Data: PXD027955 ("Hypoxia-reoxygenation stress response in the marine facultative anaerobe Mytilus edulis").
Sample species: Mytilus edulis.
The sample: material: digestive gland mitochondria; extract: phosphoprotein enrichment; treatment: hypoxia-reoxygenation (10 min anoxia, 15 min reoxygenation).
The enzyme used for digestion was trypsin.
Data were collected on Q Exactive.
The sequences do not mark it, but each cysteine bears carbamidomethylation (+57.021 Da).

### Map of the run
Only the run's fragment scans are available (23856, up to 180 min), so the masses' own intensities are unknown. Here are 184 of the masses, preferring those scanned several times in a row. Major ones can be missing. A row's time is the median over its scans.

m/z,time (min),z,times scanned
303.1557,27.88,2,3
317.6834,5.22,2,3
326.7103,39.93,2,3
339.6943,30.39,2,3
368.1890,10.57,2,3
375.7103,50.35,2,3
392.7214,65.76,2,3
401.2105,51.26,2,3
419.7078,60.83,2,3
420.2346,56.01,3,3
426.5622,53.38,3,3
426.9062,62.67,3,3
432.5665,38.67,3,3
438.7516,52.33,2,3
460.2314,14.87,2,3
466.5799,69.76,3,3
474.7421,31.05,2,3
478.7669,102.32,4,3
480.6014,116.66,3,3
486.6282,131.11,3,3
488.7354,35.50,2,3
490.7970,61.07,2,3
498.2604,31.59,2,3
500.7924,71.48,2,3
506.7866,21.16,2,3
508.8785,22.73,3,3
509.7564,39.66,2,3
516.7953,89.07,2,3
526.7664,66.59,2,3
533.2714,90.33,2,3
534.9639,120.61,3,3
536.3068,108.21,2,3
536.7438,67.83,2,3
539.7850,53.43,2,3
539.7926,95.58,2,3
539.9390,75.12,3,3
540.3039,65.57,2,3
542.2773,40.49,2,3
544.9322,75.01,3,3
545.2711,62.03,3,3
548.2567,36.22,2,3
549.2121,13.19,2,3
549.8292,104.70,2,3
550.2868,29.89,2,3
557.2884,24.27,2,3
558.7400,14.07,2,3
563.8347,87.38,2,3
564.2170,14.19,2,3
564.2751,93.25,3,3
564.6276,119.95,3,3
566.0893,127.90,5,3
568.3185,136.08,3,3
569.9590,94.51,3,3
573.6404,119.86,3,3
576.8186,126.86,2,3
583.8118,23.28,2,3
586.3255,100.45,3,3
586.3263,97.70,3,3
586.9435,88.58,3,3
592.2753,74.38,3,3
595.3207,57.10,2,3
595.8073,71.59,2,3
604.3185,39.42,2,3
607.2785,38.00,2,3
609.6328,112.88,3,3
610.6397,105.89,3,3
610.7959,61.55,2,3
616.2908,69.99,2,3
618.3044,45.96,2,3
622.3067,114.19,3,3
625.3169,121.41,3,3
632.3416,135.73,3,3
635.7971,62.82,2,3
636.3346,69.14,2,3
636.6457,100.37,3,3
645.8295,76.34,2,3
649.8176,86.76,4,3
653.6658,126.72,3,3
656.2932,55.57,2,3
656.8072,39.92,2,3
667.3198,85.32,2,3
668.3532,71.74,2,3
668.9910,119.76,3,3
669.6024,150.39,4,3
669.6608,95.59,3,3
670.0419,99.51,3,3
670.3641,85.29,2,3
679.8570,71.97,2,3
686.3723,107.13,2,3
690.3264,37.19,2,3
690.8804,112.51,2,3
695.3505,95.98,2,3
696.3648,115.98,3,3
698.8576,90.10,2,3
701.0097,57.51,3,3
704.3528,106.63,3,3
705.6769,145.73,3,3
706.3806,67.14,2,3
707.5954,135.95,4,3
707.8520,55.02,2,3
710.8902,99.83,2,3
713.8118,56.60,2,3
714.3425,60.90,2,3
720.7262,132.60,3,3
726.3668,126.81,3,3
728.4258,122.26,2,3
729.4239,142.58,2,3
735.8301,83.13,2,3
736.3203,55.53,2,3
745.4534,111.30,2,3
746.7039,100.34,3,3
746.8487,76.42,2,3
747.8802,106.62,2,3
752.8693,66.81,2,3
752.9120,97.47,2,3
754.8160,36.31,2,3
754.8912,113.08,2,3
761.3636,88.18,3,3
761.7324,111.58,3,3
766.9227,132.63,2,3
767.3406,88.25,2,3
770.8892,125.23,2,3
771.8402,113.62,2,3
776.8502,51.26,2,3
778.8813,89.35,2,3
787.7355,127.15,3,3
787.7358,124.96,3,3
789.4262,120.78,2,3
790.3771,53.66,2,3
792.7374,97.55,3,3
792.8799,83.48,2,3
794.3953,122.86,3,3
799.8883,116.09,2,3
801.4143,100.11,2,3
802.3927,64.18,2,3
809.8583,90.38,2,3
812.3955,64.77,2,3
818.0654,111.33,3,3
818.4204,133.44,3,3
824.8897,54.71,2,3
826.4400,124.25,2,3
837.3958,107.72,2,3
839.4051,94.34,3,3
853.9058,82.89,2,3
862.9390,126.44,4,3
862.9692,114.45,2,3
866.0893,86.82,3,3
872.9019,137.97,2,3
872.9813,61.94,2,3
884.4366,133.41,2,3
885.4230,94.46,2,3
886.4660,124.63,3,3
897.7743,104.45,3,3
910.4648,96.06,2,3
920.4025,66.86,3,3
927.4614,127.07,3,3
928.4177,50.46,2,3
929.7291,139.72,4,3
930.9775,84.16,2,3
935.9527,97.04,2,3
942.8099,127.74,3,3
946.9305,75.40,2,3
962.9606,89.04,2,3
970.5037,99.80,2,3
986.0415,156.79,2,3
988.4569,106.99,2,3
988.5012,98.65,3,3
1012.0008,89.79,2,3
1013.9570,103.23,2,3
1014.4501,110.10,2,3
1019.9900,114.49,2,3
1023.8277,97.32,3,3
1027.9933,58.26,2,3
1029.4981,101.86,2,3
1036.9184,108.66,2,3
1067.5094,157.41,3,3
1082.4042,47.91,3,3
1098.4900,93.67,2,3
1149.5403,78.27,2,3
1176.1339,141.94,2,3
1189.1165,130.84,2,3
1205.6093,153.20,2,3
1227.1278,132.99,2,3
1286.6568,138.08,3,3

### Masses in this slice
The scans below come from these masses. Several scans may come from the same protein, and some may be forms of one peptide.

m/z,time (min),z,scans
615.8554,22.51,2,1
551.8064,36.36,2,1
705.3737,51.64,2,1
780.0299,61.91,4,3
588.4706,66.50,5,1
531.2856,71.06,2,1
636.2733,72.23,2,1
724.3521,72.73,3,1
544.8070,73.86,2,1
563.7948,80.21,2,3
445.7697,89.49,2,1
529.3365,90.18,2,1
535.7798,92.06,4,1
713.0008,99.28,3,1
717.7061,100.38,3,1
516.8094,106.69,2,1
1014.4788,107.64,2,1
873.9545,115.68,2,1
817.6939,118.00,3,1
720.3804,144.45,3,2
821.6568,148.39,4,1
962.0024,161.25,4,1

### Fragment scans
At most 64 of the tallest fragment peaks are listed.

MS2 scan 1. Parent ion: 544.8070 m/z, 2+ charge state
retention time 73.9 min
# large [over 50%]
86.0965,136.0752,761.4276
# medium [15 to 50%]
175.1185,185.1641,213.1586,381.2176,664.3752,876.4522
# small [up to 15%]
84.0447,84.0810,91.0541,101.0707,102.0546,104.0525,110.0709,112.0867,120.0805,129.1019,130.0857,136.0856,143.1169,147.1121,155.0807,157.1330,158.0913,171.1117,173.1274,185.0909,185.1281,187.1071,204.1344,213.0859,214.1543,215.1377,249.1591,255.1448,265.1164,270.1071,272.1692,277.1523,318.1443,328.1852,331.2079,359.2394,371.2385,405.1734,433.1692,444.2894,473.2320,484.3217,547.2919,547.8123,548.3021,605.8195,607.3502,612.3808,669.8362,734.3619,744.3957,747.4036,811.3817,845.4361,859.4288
Match: LVDPGYIGVR (near certain)
From: Anion exchange protein (MEDL_56177, A0A8S3UE37)
Assignments: 86.0965: immonium L/I; 112.0867: immonium R-NH3; 136.0752: immonium Y; 143.1169: int(IG-CO); 155.0807: int(PG); 158.0913: y_1-NH3; 171.1117: int(IG); 175.1185: y_1; 185.0909: int(DP-CO); 185.1641: a_2; 213.0859: int(DP); 213.1586: b_2; 249.1591: int(YI-CO); 270.1071: int(DPG); 277.1523: int(YI); 318.1443: int(PGY); 328.1852: b_3; 331.2079: y_3; 381.2176: y_7 2+; 433.1692: int(DPGY); 444.2894: y_4; 607.3502: y_5; 664.3752: y_6; 744.3957: y_7-NH3; 761.4276: y_7; 859.4288: y_8-NH3; 876.4522: y_8

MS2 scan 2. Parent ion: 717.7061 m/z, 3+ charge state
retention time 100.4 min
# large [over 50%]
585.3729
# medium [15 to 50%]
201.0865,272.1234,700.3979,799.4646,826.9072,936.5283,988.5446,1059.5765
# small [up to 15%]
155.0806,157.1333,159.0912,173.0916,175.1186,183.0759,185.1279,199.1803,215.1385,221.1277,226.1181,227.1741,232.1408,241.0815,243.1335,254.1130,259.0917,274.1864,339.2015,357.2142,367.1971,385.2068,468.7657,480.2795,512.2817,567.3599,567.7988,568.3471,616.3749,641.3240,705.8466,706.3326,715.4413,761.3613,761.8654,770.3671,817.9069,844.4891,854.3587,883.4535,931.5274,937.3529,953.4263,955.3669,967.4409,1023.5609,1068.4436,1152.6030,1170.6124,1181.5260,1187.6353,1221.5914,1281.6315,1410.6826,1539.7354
Match: EAALIIEEEESHVDPTLVR picked at isotope +1 (near certain)
From: Anion exchange protein (MEDL_56177, A0A8S3UE37)
Assignments: 157.1333: int(AL-CO); 173.0916: a_2; 175.1186: y_1; 183.0759: b_2-H2O; 185.1279: int(AL); 199.1803: int(LI-CO); 201.0865: b_2; 215.1385: int(TL); 227.1741: int(LI); 241.0815: int(EE-H2O); 243.1335: int(IE); 254.1130: b_3-H2O; 259.0917: int(EE); 272.1234: b_3; 274.1864: y_2; 357.2142: a_4; 367.1971: b_4-H2O; 385.2068: b_4; 468.7657: y_8 2+; 480.2795: b_5-H2O; 512.2817: y_9 2+; 567.3599: y_5-H2O; 567.7988: y_10-H2O 2+; 568.3471: y_5-NH3; 585.3729: y_5; 641.3240: y_11 2+; 700.3979: y_6; 705.8466: y_12 2+; 761.3613: y_13-H2O 2+; 761.8654: y_13-H2O 2+ isotope; 770.3671: y_13 2+; 799.4646: y_7; 817.9069: y_14-H2O 2+; 826.9072: y_14 2+; 883.4535: y_15 2+; 936.5283: y_8; 1023.5609: y_9; 1152.6030: y_10; 1281.6315: y_11; 1410.6826: y_12; 1539.7354: y_13

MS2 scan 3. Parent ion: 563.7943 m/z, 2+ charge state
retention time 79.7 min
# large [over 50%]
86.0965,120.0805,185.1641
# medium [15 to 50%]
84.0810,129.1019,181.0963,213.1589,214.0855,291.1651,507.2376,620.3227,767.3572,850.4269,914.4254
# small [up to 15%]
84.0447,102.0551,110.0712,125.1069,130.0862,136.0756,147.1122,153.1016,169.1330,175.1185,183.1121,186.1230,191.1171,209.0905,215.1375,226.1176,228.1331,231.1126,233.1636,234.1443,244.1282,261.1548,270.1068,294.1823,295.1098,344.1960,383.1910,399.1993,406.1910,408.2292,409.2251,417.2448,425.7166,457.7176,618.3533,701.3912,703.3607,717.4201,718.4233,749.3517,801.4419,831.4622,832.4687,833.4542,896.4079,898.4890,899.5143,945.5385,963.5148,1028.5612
Match: VIFM(+15.99)LTDGSK (near certain)
From: LRP chaperone MESD,LDLR chaperone boca (MEDL_36422, A0A8S3SQF4)
Assignments: 84.0810: immonium K-NH3; 86.0965: immonium L/I; 120.0805: immonium F; 129.1019: y_1-H2O; 130.0862: y_1-NH3; 147.1122: y_1; 185.1641: a_2; 213.1589: b_2; 215.1375: int(LT); 234.1443: y_2; 291.1651: y_3; 295.1098: int(FM(+15.99)); 406.1910: y_4; 425.7166: y_8-CH4SO 2+; 457.7176: y_8 2+; 507.2376: y_5; 620.3227: y_6; 703.3607: y_7-CH4SO; 749.3517: y_7-H2O; 767.3572: y_7; 850.4269: y_8-CH4SO; 896.4079: y_8-H2O; 914.4254: y_8; 963.5148: y_9-CH4SO

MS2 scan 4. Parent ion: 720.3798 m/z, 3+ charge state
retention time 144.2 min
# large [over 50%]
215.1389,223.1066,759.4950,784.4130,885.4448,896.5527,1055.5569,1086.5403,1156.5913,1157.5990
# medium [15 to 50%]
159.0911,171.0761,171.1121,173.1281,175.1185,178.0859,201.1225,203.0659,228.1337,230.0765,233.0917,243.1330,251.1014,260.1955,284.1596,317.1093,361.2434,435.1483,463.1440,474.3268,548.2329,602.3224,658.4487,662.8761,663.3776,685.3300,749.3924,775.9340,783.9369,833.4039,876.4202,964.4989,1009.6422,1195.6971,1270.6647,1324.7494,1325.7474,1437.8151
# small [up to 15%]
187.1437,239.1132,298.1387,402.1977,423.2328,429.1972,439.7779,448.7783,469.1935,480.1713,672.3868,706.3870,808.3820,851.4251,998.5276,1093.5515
Match: YSDNLELEDAIHTAILTLK (near certain)
From: Proteasome subunit alpha type (MEDL_62465, A0A8S3UYV2)
Assignments: 223.1066: a_2; 233.0917: b_2-H2O; 251.1014: b_2; 260.1955: y_2; 317.1093: int(SDN); 361.2434: y_3; 423.2328: int(AIHT); 429.1972: int(LEDA); 439.7779: y_8-H2O 2+; 448.7783: y_8 2+; 463.1440: b_4-NH3; 474.3268: y_4; 480.1713: b_4; 658.4487: y_6; 662.8761: y_12 2+; 663.3776: y_12 2+ isotope; 759.4950: y_7; 783.9369: y_14 2+; 896.5527: y_8; 998.5276: y_18 2+; 1009.6422: y_9; 1195.6971: y_11; 1324.7494: y_12; 1325.7474: y_12 isotope; 1437.8151: y_13

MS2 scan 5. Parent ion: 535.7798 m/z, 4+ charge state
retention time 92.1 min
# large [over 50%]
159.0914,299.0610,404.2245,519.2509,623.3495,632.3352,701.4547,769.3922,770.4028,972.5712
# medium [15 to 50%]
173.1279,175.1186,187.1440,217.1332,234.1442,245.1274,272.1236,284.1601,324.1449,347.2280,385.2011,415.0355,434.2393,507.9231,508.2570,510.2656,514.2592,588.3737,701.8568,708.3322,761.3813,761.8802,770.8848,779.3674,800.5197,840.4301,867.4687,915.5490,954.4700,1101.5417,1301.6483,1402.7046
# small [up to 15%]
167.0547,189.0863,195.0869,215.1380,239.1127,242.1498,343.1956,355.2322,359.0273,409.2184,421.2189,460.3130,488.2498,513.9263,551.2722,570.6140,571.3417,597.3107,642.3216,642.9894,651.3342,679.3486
Match: ITSLWHTSLFNAHIDTQR (near certain)
From: LRP chaperone MESD,LDLR chaperone boca (MEDL_36422, A0A8S3SQF4)
Assignments: 159.0914: immonium W; 175.1186: y_1; 187.1440: a_2; 189.0863: int(TS); 215.1380: b_2; 239.1127: int(HT); 284.1601: b_3-H2O; 324.1449: int(WH); 385.2011: y_6 2+; 404.2245: y_3; 488.2498: int(TSLW); 513.9263: y_13 3+; 514.2592: y_13 3+ isotope; 519.2509: y_4; 551.2722: y_9 2+; 632.3352: y_5; 642.3216: b_11-NH3 2+; 651.3342: y_11 2+; 701.8568: y_12 2+; 761.3813: y_13-H2O 2+; 761.8802: y_13-H2O 2+ isotope; 769.3922: y_6; 840.4301: y_7; 954.4700: y_8; 1101.5417: y_9; 1301.6483: y_11; 1402.7046: y_12

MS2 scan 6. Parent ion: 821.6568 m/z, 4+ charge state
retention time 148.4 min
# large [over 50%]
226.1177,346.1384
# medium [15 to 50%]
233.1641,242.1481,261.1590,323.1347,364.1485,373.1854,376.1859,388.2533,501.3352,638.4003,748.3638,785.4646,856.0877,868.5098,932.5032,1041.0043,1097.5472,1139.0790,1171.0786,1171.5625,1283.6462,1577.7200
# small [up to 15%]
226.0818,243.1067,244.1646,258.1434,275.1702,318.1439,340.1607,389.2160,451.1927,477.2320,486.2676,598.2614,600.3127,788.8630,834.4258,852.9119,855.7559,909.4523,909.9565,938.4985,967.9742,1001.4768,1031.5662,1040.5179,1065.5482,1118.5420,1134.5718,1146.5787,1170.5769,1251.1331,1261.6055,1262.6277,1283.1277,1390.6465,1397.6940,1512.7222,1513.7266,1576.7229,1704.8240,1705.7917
Match: DTFLQNPQFLFDIKDAEDDVM(+15.99)FHLLQK (near certain)
From: CAPN5 (MEDL_49413, A0A8S3U057)
Assignments: 258.1434: y_2-NH3; 275.1702: y_2; 340.1607: int(QNP); 346.1384: b_3-H2O; 364.1485: b_3; 373.1854: int(PQF); 376.1859: int(LFD); 388.2533: y_3; 389.2160: int(FLQ); 477.2320: b_4; 486.2676: int(PQFL); 501.3352: y_4; 638.4003: y_5; 748.3638: int(PQFLFD); 785.4646: y_6; 788.8630: y_13 2+; 852.9119: y_14 2+; 855.7559: y_21 3+; 856.0877: y_21 3+ isotope; 909.4523: y_15 2+; 909.9565: y_15 2+ isotope; 932.5032: y_7; 1031.5662: y_8; 1146.5787: y_9; 1170.5769: y_19 2+; 1171.0786: y_19 2+ isotope; 1251.1331: y_21-CH4SO 2+; 1261.6055: y_10; 1283.1277: y_21 2+; 1390.6465: y_11; 1397.6940: y_12-CH4SO; 1512.7222: y_13-CH4SO; 1513.7266: y_13-CH4SO isotope; 1576.7229: y_13; 1577.7200: y_13 isotope; 1704.8240: y_14

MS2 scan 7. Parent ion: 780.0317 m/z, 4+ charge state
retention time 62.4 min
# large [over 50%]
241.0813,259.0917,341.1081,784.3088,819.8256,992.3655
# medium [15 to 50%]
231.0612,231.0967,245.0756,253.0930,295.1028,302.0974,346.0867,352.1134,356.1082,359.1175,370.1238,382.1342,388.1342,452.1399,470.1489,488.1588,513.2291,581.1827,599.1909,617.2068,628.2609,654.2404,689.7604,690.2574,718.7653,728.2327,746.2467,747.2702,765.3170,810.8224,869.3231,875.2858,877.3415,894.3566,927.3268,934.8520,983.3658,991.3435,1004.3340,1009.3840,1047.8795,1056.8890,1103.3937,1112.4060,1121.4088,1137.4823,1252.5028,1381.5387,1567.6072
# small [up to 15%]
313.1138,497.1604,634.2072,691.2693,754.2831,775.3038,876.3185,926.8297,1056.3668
Match: no confident match

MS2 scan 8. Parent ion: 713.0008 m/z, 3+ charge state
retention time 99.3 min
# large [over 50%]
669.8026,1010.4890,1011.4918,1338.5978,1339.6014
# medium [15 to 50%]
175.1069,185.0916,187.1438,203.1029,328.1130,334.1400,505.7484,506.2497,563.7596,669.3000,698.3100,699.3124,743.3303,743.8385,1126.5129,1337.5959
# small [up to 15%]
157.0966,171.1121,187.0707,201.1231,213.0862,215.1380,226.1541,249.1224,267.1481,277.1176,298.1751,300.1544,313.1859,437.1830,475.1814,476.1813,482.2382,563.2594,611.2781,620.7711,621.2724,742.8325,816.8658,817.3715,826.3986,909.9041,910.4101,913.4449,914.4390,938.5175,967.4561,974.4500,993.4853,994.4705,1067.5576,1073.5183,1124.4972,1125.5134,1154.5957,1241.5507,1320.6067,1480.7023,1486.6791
Match: not identified

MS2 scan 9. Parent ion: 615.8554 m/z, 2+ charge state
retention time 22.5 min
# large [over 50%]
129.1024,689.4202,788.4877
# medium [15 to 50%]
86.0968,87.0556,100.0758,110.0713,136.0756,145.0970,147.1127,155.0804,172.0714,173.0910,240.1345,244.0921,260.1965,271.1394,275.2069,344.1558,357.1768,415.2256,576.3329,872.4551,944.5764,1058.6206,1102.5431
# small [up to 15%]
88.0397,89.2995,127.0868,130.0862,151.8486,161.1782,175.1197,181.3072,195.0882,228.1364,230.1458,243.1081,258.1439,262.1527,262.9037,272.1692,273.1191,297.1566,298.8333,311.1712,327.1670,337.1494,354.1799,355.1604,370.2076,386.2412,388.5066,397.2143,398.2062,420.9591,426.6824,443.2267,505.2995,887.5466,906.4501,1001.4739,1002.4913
Match: ATNGVVLATEKK (near certain)
From: Proteasome subunit alpha type (MEDL_62465, A0A8S3UYV2)
Assignments: 86.0968: immonium L/I; 87.0556: immonium N; 129.1024: y_1-H2O; 130.0862: y_1-NH3; 145.0970: a_2; 147.1127: y_1; 155.0804: b_2-H2O; 172.0714: int(NG); 173.0910: b_2; 240.1345: int(EK-H2O); 258.1439: int(EK); 271.1394: int(NGV); 273.1191: int(TNG); 275.2069: y_2; 344.1558: b_4; 370.2076: int(NGVV); 386.2412: y_3-H2O; 443.2267: b_5; 505.2995: y_4; 576.3329: y_5; 689.4202: y_6; 788.4877: y_7; 887.5466: y_8; 944.5764: y_9; 1058.6206: y_10

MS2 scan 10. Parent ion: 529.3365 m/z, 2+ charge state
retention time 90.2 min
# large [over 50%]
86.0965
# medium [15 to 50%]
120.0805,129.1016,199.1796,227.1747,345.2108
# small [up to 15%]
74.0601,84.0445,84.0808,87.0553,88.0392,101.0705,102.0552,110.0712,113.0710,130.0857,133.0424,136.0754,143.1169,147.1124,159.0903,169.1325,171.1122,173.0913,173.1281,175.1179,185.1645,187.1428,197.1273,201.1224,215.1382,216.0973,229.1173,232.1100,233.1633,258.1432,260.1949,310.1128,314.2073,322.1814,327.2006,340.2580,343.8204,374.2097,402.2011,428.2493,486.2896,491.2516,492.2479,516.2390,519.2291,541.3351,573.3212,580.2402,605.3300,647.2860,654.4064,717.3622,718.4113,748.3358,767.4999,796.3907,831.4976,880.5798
Match: ILILLM(+15.99)PTK (near certain)
From: Anion exchange protein (MEDL_56177, A0A8S3UE37)
Assignments: 74.0601: immonium T; 84.0808: immonium K-NH3; 86.0965: immonium L/I; 129.1016: y_1-H2O; 130.0857: y_1-NH3; 147.1124: y_1; 199.1796: a_2; 227.1747: b_2; 327.2006: y_3-H2O; 340.2580: b_3; 345.2108: y_3; 374.2097: int(LLM(+15.99)); 428.2493: y_4-CH4SO; 492.2479: y_4; 541.3351: y_5-CH4SO; 605.3300: y_5; 718.4113: y_6; 767.4999: y_7-CH4SO; 831.4976: y_7; 880.5798: y_8-CH4SO

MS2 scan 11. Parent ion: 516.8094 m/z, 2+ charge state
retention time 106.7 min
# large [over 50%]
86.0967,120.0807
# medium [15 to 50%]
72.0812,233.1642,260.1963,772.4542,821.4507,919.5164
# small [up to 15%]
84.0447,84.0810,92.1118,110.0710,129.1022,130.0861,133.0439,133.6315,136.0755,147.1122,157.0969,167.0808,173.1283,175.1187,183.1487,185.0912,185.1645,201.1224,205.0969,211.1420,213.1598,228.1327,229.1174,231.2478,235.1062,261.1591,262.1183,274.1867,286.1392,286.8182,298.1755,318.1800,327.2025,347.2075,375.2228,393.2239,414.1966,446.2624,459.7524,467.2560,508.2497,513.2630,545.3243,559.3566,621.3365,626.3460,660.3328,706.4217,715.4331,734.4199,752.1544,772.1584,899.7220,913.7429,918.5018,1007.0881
Match: LFGGLVADIK (near certain)
From: Anion exchange protein (MEDL_56177, A0A8S3UE37)
Assignments: 72.0812: immonium V; 84.0810: immonium K-NH3; 86.0967: immonium L/I; 120.0807: immonium F; 129.1022: y_1-H2O; 130.0861: y_1-NH3; 147.1122: y_1; 185.1645: int(LV-CO); 201.1224: int(DI-CO); 205.0969: int(FG); 213.1598: int(LV); 228.1327: int(GGL); 229.1174: int(DI); 233.1642: a_2; 260.1963: y_2; 261.1591: b_2; 262.1183: int(FGG); 286.1392: int(VAD); 318.1800: b_3; 327.2025: int(GGLV); 375.2228: y_3; 446.2624: y_4; 545.3243: y_5; 715.4331: y_7; 772.4542: y_8; 919.5164: y_9
Further peaks fit a co-eluting peptide: IPSIIDFAR, charge 2, m/z 516.30; its peaks: 175.1187: y_1; 211.1420: b_2; 298.1755: b_3; 393.2239: y_3; 508.2497: y_4; 621.3365: y_5; 734.4199: y_6; 821.4507: y_7; 918.5018: y_8

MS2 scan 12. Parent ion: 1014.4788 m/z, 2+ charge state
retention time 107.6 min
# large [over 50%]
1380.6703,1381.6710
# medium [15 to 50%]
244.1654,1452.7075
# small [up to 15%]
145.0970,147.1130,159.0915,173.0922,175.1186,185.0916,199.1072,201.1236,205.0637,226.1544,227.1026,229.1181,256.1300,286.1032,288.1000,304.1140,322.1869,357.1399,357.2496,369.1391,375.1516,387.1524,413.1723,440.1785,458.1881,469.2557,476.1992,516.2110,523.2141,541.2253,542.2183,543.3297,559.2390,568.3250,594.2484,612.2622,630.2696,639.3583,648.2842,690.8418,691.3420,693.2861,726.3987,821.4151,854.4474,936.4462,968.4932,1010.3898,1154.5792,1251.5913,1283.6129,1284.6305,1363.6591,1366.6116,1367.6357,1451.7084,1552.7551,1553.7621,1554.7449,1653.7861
Match: TASDTTAPEWNQSAVFFR (near certain)
From: CAPN5 (MEDL_49413, A0A8S3U057)
Assignments: 145.0970: a_2; 159.0915: immonium W; 173.0922: b_2; 175.1186: y_1; 199.1072: int(PE-CO); 227.1026: int(PE); 286.1032: int(SDT-H2O); 304.1140: int(SDT); 322.1869: y_2; 357.1399: b_4-H2O; 375.1516: b_4; 458.1881: b_5-H2O; 469.2557: y_3; 476.1992: b_5; 559.2390: b_6-H2O; 568.3250: y_4; 630.2696: b_7-H2O; 639.3583: y_5; 648.2842: b_7; 690.8418: y_11 2+; 691.3420: y_11 2+ isotope; 726.3987: y_6; 854.4474: y_7; 968.4932: y_8; 1154.5792: y_9; 1283.6129: y_10; 1363.6591: y_11-NH3; 1380.6703: y_11; 1381.6710: y_11 isotope; 1451.7084: y_12; 1452.7075: y_12 isotope; 1552.7551: y_13; 1553.7621: y_13 isotope; 1653.7861: y_14

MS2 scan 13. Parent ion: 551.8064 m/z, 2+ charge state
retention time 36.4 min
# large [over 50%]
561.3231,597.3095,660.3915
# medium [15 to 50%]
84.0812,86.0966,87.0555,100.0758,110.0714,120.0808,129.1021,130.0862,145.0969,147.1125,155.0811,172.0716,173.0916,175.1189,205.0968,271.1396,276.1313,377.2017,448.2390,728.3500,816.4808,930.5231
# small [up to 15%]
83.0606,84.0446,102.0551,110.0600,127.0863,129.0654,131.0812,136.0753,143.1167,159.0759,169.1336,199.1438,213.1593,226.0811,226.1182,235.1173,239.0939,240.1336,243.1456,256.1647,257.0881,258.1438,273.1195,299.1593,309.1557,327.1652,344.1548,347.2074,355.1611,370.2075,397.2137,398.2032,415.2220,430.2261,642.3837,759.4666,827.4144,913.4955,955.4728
Compared with scan 9, this peptide measures about 128.10 Da lighter. Shared peaks include scan 9's b_2, b_4 and y_1. Shifted by that mass: scan 9's y_4 to 377.2017 (y_3 here), y_5 to 448.2390 (y_4 here), y_6 to 561.3231 (y_5 here), y_7 to 660.3915 (y_6 here), y_8 to 759.4666 (y_7 here).
Match: ATNGVVLATEK (near certain)
From: Proteasome subunit alpha type (MEDL_62465, A0A8S3UYV2)
Assignments: 84.0446: immonium E-H2O; 84.0812: immonium K-NH3; 86.0966: immonium L/I; 87.0555: immonium N; 102.0551: immonium E; 129.1021: y_1-H2O; 130.0862: y_1-NH3; 145.0969: a_2; 147.1125: y_1; 155.0811: b_2-H2O; 172.0716: int(NG); 173.0916: b_2; 199.1438: int(VV); 213.1593: int(VL); 256.1647: int(GVV); 258.1438: y_2-H2O; 271.1396: int(NGV); 273.1195: int(TNG); 344.1548: b_4; 370.2075: int(NGVV); 377.2017: y_3; 430.2261: y_4-H2O; 448.2390: y_4; 561.3231: y_5; 642.3837: y_6-H2O; 660.3915: y_6; 759.4666: y_7; 816.4808: y_8; 913.4955: y_9-NH3; 930.5231: y_9

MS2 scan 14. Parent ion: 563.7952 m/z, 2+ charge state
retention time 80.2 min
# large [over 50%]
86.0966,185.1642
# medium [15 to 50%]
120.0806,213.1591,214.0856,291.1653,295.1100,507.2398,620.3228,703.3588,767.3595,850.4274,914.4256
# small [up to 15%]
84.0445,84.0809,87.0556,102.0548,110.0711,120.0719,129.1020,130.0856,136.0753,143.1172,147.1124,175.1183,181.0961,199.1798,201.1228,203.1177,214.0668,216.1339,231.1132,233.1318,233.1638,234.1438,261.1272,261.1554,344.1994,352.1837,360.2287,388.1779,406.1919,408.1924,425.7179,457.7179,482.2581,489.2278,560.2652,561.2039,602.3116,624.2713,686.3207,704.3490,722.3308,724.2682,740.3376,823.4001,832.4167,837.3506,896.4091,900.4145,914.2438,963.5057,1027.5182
The same precursor as scan 3. Shared peaks include scan 3's y_2, y_3, y_4, y_5, y_6, y_7, y_8 and y_8 2+.
Match: VIFM(+15.99)LTDGSK (near certain)
From: LRP chaperone MESD,LDLR chaperone boca (MEDL_36422, A0A8S3SQF4)
Assignments: 84.0809: immonium K-NH3; 86.0966: immonium L/I; 120.0806: immonium F; 129.1020: y_1-H2O; 130.0856: y_1-NH3; 147.1124: y_1; 185.1642: a_2; 213.1591: b_2; 216.1339: y_2-H2O; 233.1318: int(M(+15.99)L-CO); 234.1438: y_2; 261.1272: int(M(+15.99)L); 291.1653: y_3; 295.1100: int(FM(+15.99)); 360.2287: b_3; 388.1779: y_4-H2O; 406.1919: y_4; 408.1924: int(IFM(+15.99)); 425.7179: y_8-CH4SO 2+; 457.7179: y_8 2+; 489.2278: y_5-H2O; 507.2398: y_5; 602.3116: y_6-H2O; 620.3228: y_6; 703.3588: y_7-CH4SO; 767.3595: y_7; 850.4274: y_8-CH4SO; 896.4091: y_8-H2O; 914.4256: y_8; 963.5057: y_9-CH4SO; 1027.5182: y_9

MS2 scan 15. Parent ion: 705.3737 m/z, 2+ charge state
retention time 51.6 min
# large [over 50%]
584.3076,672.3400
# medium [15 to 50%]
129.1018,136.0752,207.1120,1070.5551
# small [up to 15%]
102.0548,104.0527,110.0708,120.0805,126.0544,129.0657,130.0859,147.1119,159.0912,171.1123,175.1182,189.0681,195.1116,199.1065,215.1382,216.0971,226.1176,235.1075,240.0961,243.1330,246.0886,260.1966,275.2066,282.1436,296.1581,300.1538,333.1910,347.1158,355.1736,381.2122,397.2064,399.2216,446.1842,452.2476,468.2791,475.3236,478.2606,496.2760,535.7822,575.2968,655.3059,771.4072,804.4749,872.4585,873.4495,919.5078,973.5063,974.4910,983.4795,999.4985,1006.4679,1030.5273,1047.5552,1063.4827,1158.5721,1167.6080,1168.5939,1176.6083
Match: IEPPTTVPSQQGR (near certain)
From: Anion exchange protein (MEDL_56177, A0A8S3UE37)
Assignments: 102.0548: immonium E; 171.1123: int(PT-CO); 175.1182: y_1; 195.1116: int(PP); 199.1065: int(PT); 215.1382: a_2; 216.0971: int(SQ); 243.1330: b_2; 282.1436: int(PTT-H2O); 296.1581: int(PPT); 300.1538: int(PTT); 397.2064: int(PPTT); 399.2216: int(PTTV); 496.2760: int(PPTTV); 535.7822: y_10 2+; 584.3076: y_11 2+; 672.3400: y_6; 771.4072: y_7; 872.4585: y_8; 973.5063: y_9; 1070.5551: y_10; 1167.6080: y_11

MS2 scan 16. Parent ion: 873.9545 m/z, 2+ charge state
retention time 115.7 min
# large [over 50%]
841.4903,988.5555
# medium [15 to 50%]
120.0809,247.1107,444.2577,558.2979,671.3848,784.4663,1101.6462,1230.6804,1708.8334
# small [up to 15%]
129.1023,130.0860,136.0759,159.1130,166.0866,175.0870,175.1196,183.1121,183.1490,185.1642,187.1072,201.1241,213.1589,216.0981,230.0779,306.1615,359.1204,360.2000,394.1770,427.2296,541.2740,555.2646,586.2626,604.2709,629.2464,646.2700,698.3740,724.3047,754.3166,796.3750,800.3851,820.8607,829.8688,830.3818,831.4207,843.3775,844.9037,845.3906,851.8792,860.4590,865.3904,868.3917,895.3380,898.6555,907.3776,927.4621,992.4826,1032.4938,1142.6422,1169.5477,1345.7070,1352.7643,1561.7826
Match: none found

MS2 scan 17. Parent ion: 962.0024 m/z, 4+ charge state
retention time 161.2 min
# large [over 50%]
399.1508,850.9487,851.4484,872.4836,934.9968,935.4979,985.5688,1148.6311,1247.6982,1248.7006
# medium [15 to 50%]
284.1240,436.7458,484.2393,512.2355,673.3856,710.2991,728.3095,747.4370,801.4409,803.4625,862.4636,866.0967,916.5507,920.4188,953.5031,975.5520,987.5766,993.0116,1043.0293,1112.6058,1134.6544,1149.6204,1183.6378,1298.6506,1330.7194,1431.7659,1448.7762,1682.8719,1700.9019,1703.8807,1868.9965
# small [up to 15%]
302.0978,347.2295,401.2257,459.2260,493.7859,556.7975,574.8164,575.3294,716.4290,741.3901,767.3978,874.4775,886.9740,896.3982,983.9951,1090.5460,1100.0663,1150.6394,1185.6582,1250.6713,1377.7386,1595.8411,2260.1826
Match: unknown

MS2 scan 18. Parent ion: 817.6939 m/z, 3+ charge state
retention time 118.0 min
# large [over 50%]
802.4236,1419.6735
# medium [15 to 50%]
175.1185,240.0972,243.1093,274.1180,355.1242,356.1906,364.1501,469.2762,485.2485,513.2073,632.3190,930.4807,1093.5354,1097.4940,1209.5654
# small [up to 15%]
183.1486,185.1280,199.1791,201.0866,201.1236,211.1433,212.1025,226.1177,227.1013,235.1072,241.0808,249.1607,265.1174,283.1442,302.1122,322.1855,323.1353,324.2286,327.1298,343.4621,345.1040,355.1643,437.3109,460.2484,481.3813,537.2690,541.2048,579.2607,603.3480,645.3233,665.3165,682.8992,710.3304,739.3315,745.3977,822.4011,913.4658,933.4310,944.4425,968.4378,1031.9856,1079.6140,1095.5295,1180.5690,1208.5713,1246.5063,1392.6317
Match: EQDWNDDKPDDYQGIFYFR (very likely)
From: CAPN5 (MEDL_49413, A0A8S3U057)
Assignments: 175.1185: y_1; 240.0972: b_2-H2O; 241.0808: b_2-NH3; 274.1180: int(DW-CO); 302.1122: int(DW); 322.1855: y_2; 345.1040: int(NDD); 355.1242: b_3-H2O; 485.2485: y_3; 541.2048: b_4-H2O; 632.3190: y_4; 745.3977: y_5; 802.4236: y_6; 913.4658: y_7-NH3; 930.4807: y_7; 1093.5354: y_8; 1208.5713: y_9

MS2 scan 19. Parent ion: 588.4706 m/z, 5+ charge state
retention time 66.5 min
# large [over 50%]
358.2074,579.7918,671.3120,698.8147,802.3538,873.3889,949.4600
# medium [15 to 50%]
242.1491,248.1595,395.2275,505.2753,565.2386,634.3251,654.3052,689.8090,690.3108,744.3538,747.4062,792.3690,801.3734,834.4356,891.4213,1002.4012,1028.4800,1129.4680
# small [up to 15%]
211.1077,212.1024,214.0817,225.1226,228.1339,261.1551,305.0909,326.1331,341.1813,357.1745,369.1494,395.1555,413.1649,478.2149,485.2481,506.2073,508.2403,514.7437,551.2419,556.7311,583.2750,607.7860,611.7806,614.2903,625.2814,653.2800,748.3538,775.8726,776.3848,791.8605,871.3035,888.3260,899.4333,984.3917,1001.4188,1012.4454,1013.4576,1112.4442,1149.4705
Match: LQDNEDDKGNINSVSSGHHFYGEFTK (near certain)
From: Apextrin C-terminal domain-containing protein (MEDL_66253, A0A8S3VM88)
Assignments: 225.1226: b_2-NH3; 242.1491: b_2; 248.1595: y_2; 357.1745: b_3; 369.1494: int(SSGH); 395.2275: y_3; 514.7437: y_8 2+; 556.7311: b_10-NH3 2+; 565.2386: b_10 2+; 583.2750: y_9 2+; 611.7806: y_10 2+; 689.8090: y_12-H2O 2+; 690.3108: y_12-H2O 2+ isotope; 698.8147: y_12 2+; 744.3538: y_6; 748.3538: y_13 2+; 791.8605: y_14 2+; 792.3690: y_14 2+ isotope; 891.4213: y_7; 1028.4800: y_8; 1112.4442: b_10-NH3; 1129.4680: b_10

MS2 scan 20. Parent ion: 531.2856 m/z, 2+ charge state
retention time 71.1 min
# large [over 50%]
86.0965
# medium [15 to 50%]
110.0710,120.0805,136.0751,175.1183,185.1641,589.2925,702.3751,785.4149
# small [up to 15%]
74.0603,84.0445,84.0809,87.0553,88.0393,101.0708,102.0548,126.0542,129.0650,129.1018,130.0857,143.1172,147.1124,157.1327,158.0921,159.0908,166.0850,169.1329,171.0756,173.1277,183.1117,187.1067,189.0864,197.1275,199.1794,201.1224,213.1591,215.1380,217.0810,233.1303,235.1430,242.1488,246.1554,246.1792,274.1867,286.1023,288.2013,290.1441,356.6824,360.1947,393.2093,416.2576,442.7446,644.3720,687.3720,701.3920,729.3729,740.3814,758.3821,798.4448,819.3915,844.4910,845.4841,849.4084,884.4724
Match: IVM(+15.99)LGLEDR (near certain)
From: GDAP1 (MEDL_21237, A0A8S3RJJ6)
Assignments: 84.0445: immonium E-H2O; 86.0965: immonium L/I; 88.0393: immonium D; 102.0548: immonium E; 158.0921: y_1-NH3; 175.1183: y_1; 185.1641: a_2; 213.1591: b_2; 290.1441: y_2; 360.1947: b_3; 589.2925: y_5; 702.3751: y_6; 785.4149: y_7-CH4SO; 849.4084: y_7

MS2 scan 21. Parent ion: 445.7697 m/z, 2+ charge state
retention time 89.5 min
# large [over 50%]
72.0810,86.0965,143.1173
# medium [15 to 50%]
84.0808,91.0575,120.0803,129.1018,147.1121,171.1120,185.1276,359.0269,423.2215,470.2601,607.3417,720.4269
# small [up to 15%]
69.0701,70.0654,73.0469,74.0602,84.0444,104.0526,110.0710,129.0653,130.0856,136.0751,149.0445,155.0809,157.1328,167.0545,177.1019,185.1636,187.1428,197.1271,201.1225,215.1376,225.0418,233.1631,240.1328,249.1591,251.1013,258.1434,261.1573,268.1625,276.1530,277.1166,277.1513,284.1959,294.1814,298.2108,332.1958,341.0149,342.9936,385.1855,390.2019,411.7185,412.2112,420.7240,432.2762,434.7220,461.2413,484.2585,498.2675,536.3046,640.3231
Match: AVLALFEK (near certain)
From: GDAP1 (MEDL_21237, A0A8S3RJJ6)
Assignments: 72.0810: immonium V; 84.0444: immonium E-H2O; 84.0808: immonium K-NH3; 86.0965: immonium L/I; 120.0803: immonium F; 129.1018: y_1-H2O; 130.0856: y_1-NH3; 143.1173: a_2; 147.1121: y_1; 157.1328: int(LA-CO); 171.1120: b_2; 185.1276: int(LA); 233.1631: int(LF-CO); 258.1434: y_2-H2O; 261.1573: int(LF); 276.1530: y_2; 277.1166: int(FE); 284.1959: b_3; 298.2108: int(LAL); 332.1958: int(ALF); 390.2019: int(LFE); 423.2215: y_3; 536.3046: y_4; 607.3417: y_5; 720.4269: y_6

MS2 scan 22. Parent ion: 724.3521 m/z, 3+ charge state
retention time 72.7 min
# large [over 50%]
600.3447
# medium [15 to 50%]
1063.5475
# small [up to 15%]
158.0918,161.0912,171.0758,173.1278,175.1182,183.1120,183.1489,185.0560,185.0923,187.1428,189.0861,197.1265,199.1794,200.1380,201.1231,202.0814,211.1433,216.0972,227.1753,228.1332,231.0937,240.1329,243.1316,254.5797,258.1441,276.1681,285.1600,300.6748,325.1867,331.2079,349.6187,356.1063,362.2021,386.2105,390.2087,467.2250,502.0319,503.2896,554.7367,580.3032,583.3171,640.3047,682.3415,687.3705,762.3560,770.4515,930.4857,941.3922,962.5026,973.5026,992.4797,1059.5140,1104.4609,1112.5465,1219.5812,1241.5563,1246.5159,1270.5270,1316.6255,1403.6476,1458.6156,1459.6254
Match: STLSEIHSQEECGIPLNTR (near certain)
From: Eukaryotic translation initiation factor 4E type 3-A,Eukaryotic translation initiation factor 4E type 3,Eukaryotic translation initiation factor 4E type 3-B (MEDL_7321, A0A8S3Q9E3)
Assignments: 158.0918: y_1-NH3; 161.0912: a_2; 171.0758: b_2-H2O; 173.1278: int(LS-CO); 175.1182: y_1; 183.1120: int(LS-H2O); 183.1489: int(IP-CO); 189.0861: b_2; 200.1380: int(LN-CO); 201.1231: int(LS); 211.1433: int(IP); 216.0972: int(SQ); 228.1332: int(LN); 243.1316: int(EI); 276.1681: y_2; 300.6748: y_5 2+; 325.1867: int(PLN); 390.2087: y_3; 467.2250: int(SEIH); 503.2896: y_4; 583.3171: y_5-NH3; 600.3447: y_5; 762.3560: y_13-NH3 2+; 770.4515: y_7; 930.4857: y_8; 1059.5140: y_9; 1241.5563: b_11; 1316.6255: y_11; 1403.6476: y_12; 1458.6156: b_13

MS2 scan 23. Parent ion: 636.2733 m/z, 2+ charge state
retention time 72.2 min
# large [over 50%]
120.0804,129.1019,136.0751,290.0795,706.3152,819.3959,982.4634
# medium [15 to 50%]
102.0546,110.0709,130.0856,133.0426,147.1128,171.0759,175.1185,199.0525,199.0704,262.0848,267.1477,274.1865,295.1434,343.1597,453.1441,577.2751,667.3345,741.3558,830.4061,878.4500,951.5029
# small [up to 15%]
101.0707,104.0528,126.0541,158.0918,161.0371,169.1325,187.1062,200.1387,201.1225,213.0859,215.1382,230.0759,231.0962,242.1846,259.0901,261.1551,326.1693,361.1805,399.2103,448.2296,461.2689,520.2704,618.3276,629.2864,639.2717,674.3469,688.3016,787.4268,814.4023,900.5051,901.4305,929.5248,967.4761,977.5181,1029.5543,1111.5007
Match: CEYLEECLR (near certain)
From: GDAP1 (MEDL_21237, A0A8S3RJJ6)
Assignments: 102.0546: immonium E; 133.0426: a_1; 136.0751: immonium Y; 158.0918: y_1-NH3; 175.1185: y_1; 231.0962: int(EE-CO); 259.0901: int(EE); 262.0848: a_2; 290.0795: b_2; 448.2296: y_3; 453.1441: b_3; 577.2751: y_4; 688.3016: y_5-H2O; 706.3152: y_5; 819.3959: y_6; 982.4634: y_7; 1111.5007: y_8

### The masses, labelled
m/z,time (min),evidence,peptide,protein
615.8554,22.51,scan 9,ATNGVVLATEKK,Proteasome subunit alpha type (A0A8S3UYV2)
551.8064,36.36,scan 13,ATNGVVLATEK,Proteasome subunit alpha type (A0A8S3UYV2)
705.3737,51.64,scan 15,IEPPTTVPSQQGR,Anion exchange protein (A0A8S3UE37)
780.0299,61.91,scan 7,not assigned,-
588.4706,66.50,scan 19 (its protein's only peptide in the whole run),LQDNEDDKGNINSVSSGHHFYGEFTK,Apextrin C-terminal domain-containing protein (A0A8S3VM88) (rests on one peptide)
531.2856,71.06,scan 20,IVM(+15.99)LGLEDR,GDAP1 (A0A8S3RJJ6)
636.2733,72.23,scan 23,CEYLEECLR,GDAP1 (A0A8S3RJJ6)
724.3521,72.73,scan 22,STLSEIHSQEECGIPLNTR,"Eukaryotic translation initiation factor 4E type 3-A,Eukaryotic translation initiation factor 4E type 3,Eukaryotic translation initiation factor 4E type 3-B (A0A8S3Q9E3)"
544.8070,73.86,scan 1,LVDPGYIGVR,Anion exchange protein (A0A8S3UE37)
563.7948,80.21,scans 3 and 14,VIFM(+15.99)LTDGSK,"LRP chaperone MESD,LDLR chaperone boca (A0A8S3SQF4)"
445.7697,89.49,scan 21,AVLALFEK,GDAP1 (A0A8S3RJJ6)
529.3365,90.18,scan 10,ILILLM(+15.99)PTK,Anion exchange protein (A0A8S3UE37)
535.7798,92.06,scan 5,ITSLWHTSLFNAHIDTQR,"LRP chaperone MESD,LDLR chaperone boca (A0A8S3SQF4)"
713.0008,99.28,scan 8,not assigned,-
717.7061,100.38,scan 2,EAALIIEEEESHVDPTLVR picked at isotope +1,Anion exchange protein (A0A8S3UE37)
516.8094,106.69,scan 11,LFGGLVADIK,Anion exchange protein (A0A8S3UE37)
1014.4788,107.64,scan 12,TASDTTAPEWNQSAVFFR,CAPN5 (A0A8S3U057)
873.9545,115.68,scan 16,not assigned,-
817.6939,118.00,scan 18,EQDWNDDKPDDYQGIFYFR,CAPN5 (A0A8S3U057)
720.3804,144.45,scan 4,YSDNLELEDAIHTAILTLK,Proteasome subunit alpha type (A0A8S3UYV2)
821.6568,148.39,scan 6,DTFLQNPQFLFDIKDAEDDVM(+15.99)FHLLQK,CAPN5 (A0A8S3U057)
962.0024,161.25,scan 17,not assigned,-

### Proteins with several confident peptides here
- Scans 1, 2, 10, 11 and 15: 5 peptides of Anion exchange protein (MEDL_56177, A0A8S3UE37). These scans cover residues 34-43, 400-412, 424-442, 446-455 and 945-953 of its 1140 residues.
- Scans 3, 5 and 14: 2 peptides of LRP chaperone MESD,LDLR chaperone boca (MEDL_36422, A0A8S3SQF4). These scans cover residues 126-143 and 151-160 of its 240 residues.
- Scans 4, 9 and 13: 3 peptides of Proteasome subunit alpha type (MEDL_62465, A0A8S3UYV2). These scans cover residues 39-50 and 175-193 of its 231 residues.
- Scans 6, 12 and 18: 3 peptides of CAPN5 (MEDL_49413, A0A8S3U057). These scans cover residues 590-608, 864-890 and 1035-1052 of its 1122 residues.
- Scans 20, 21 and 23: 3 peptides of GDAP1 (MEDL_21237, A0A8S3RJJ6). These scans cover residues 20-27, 197-205 and 237-245 of its 321 residues.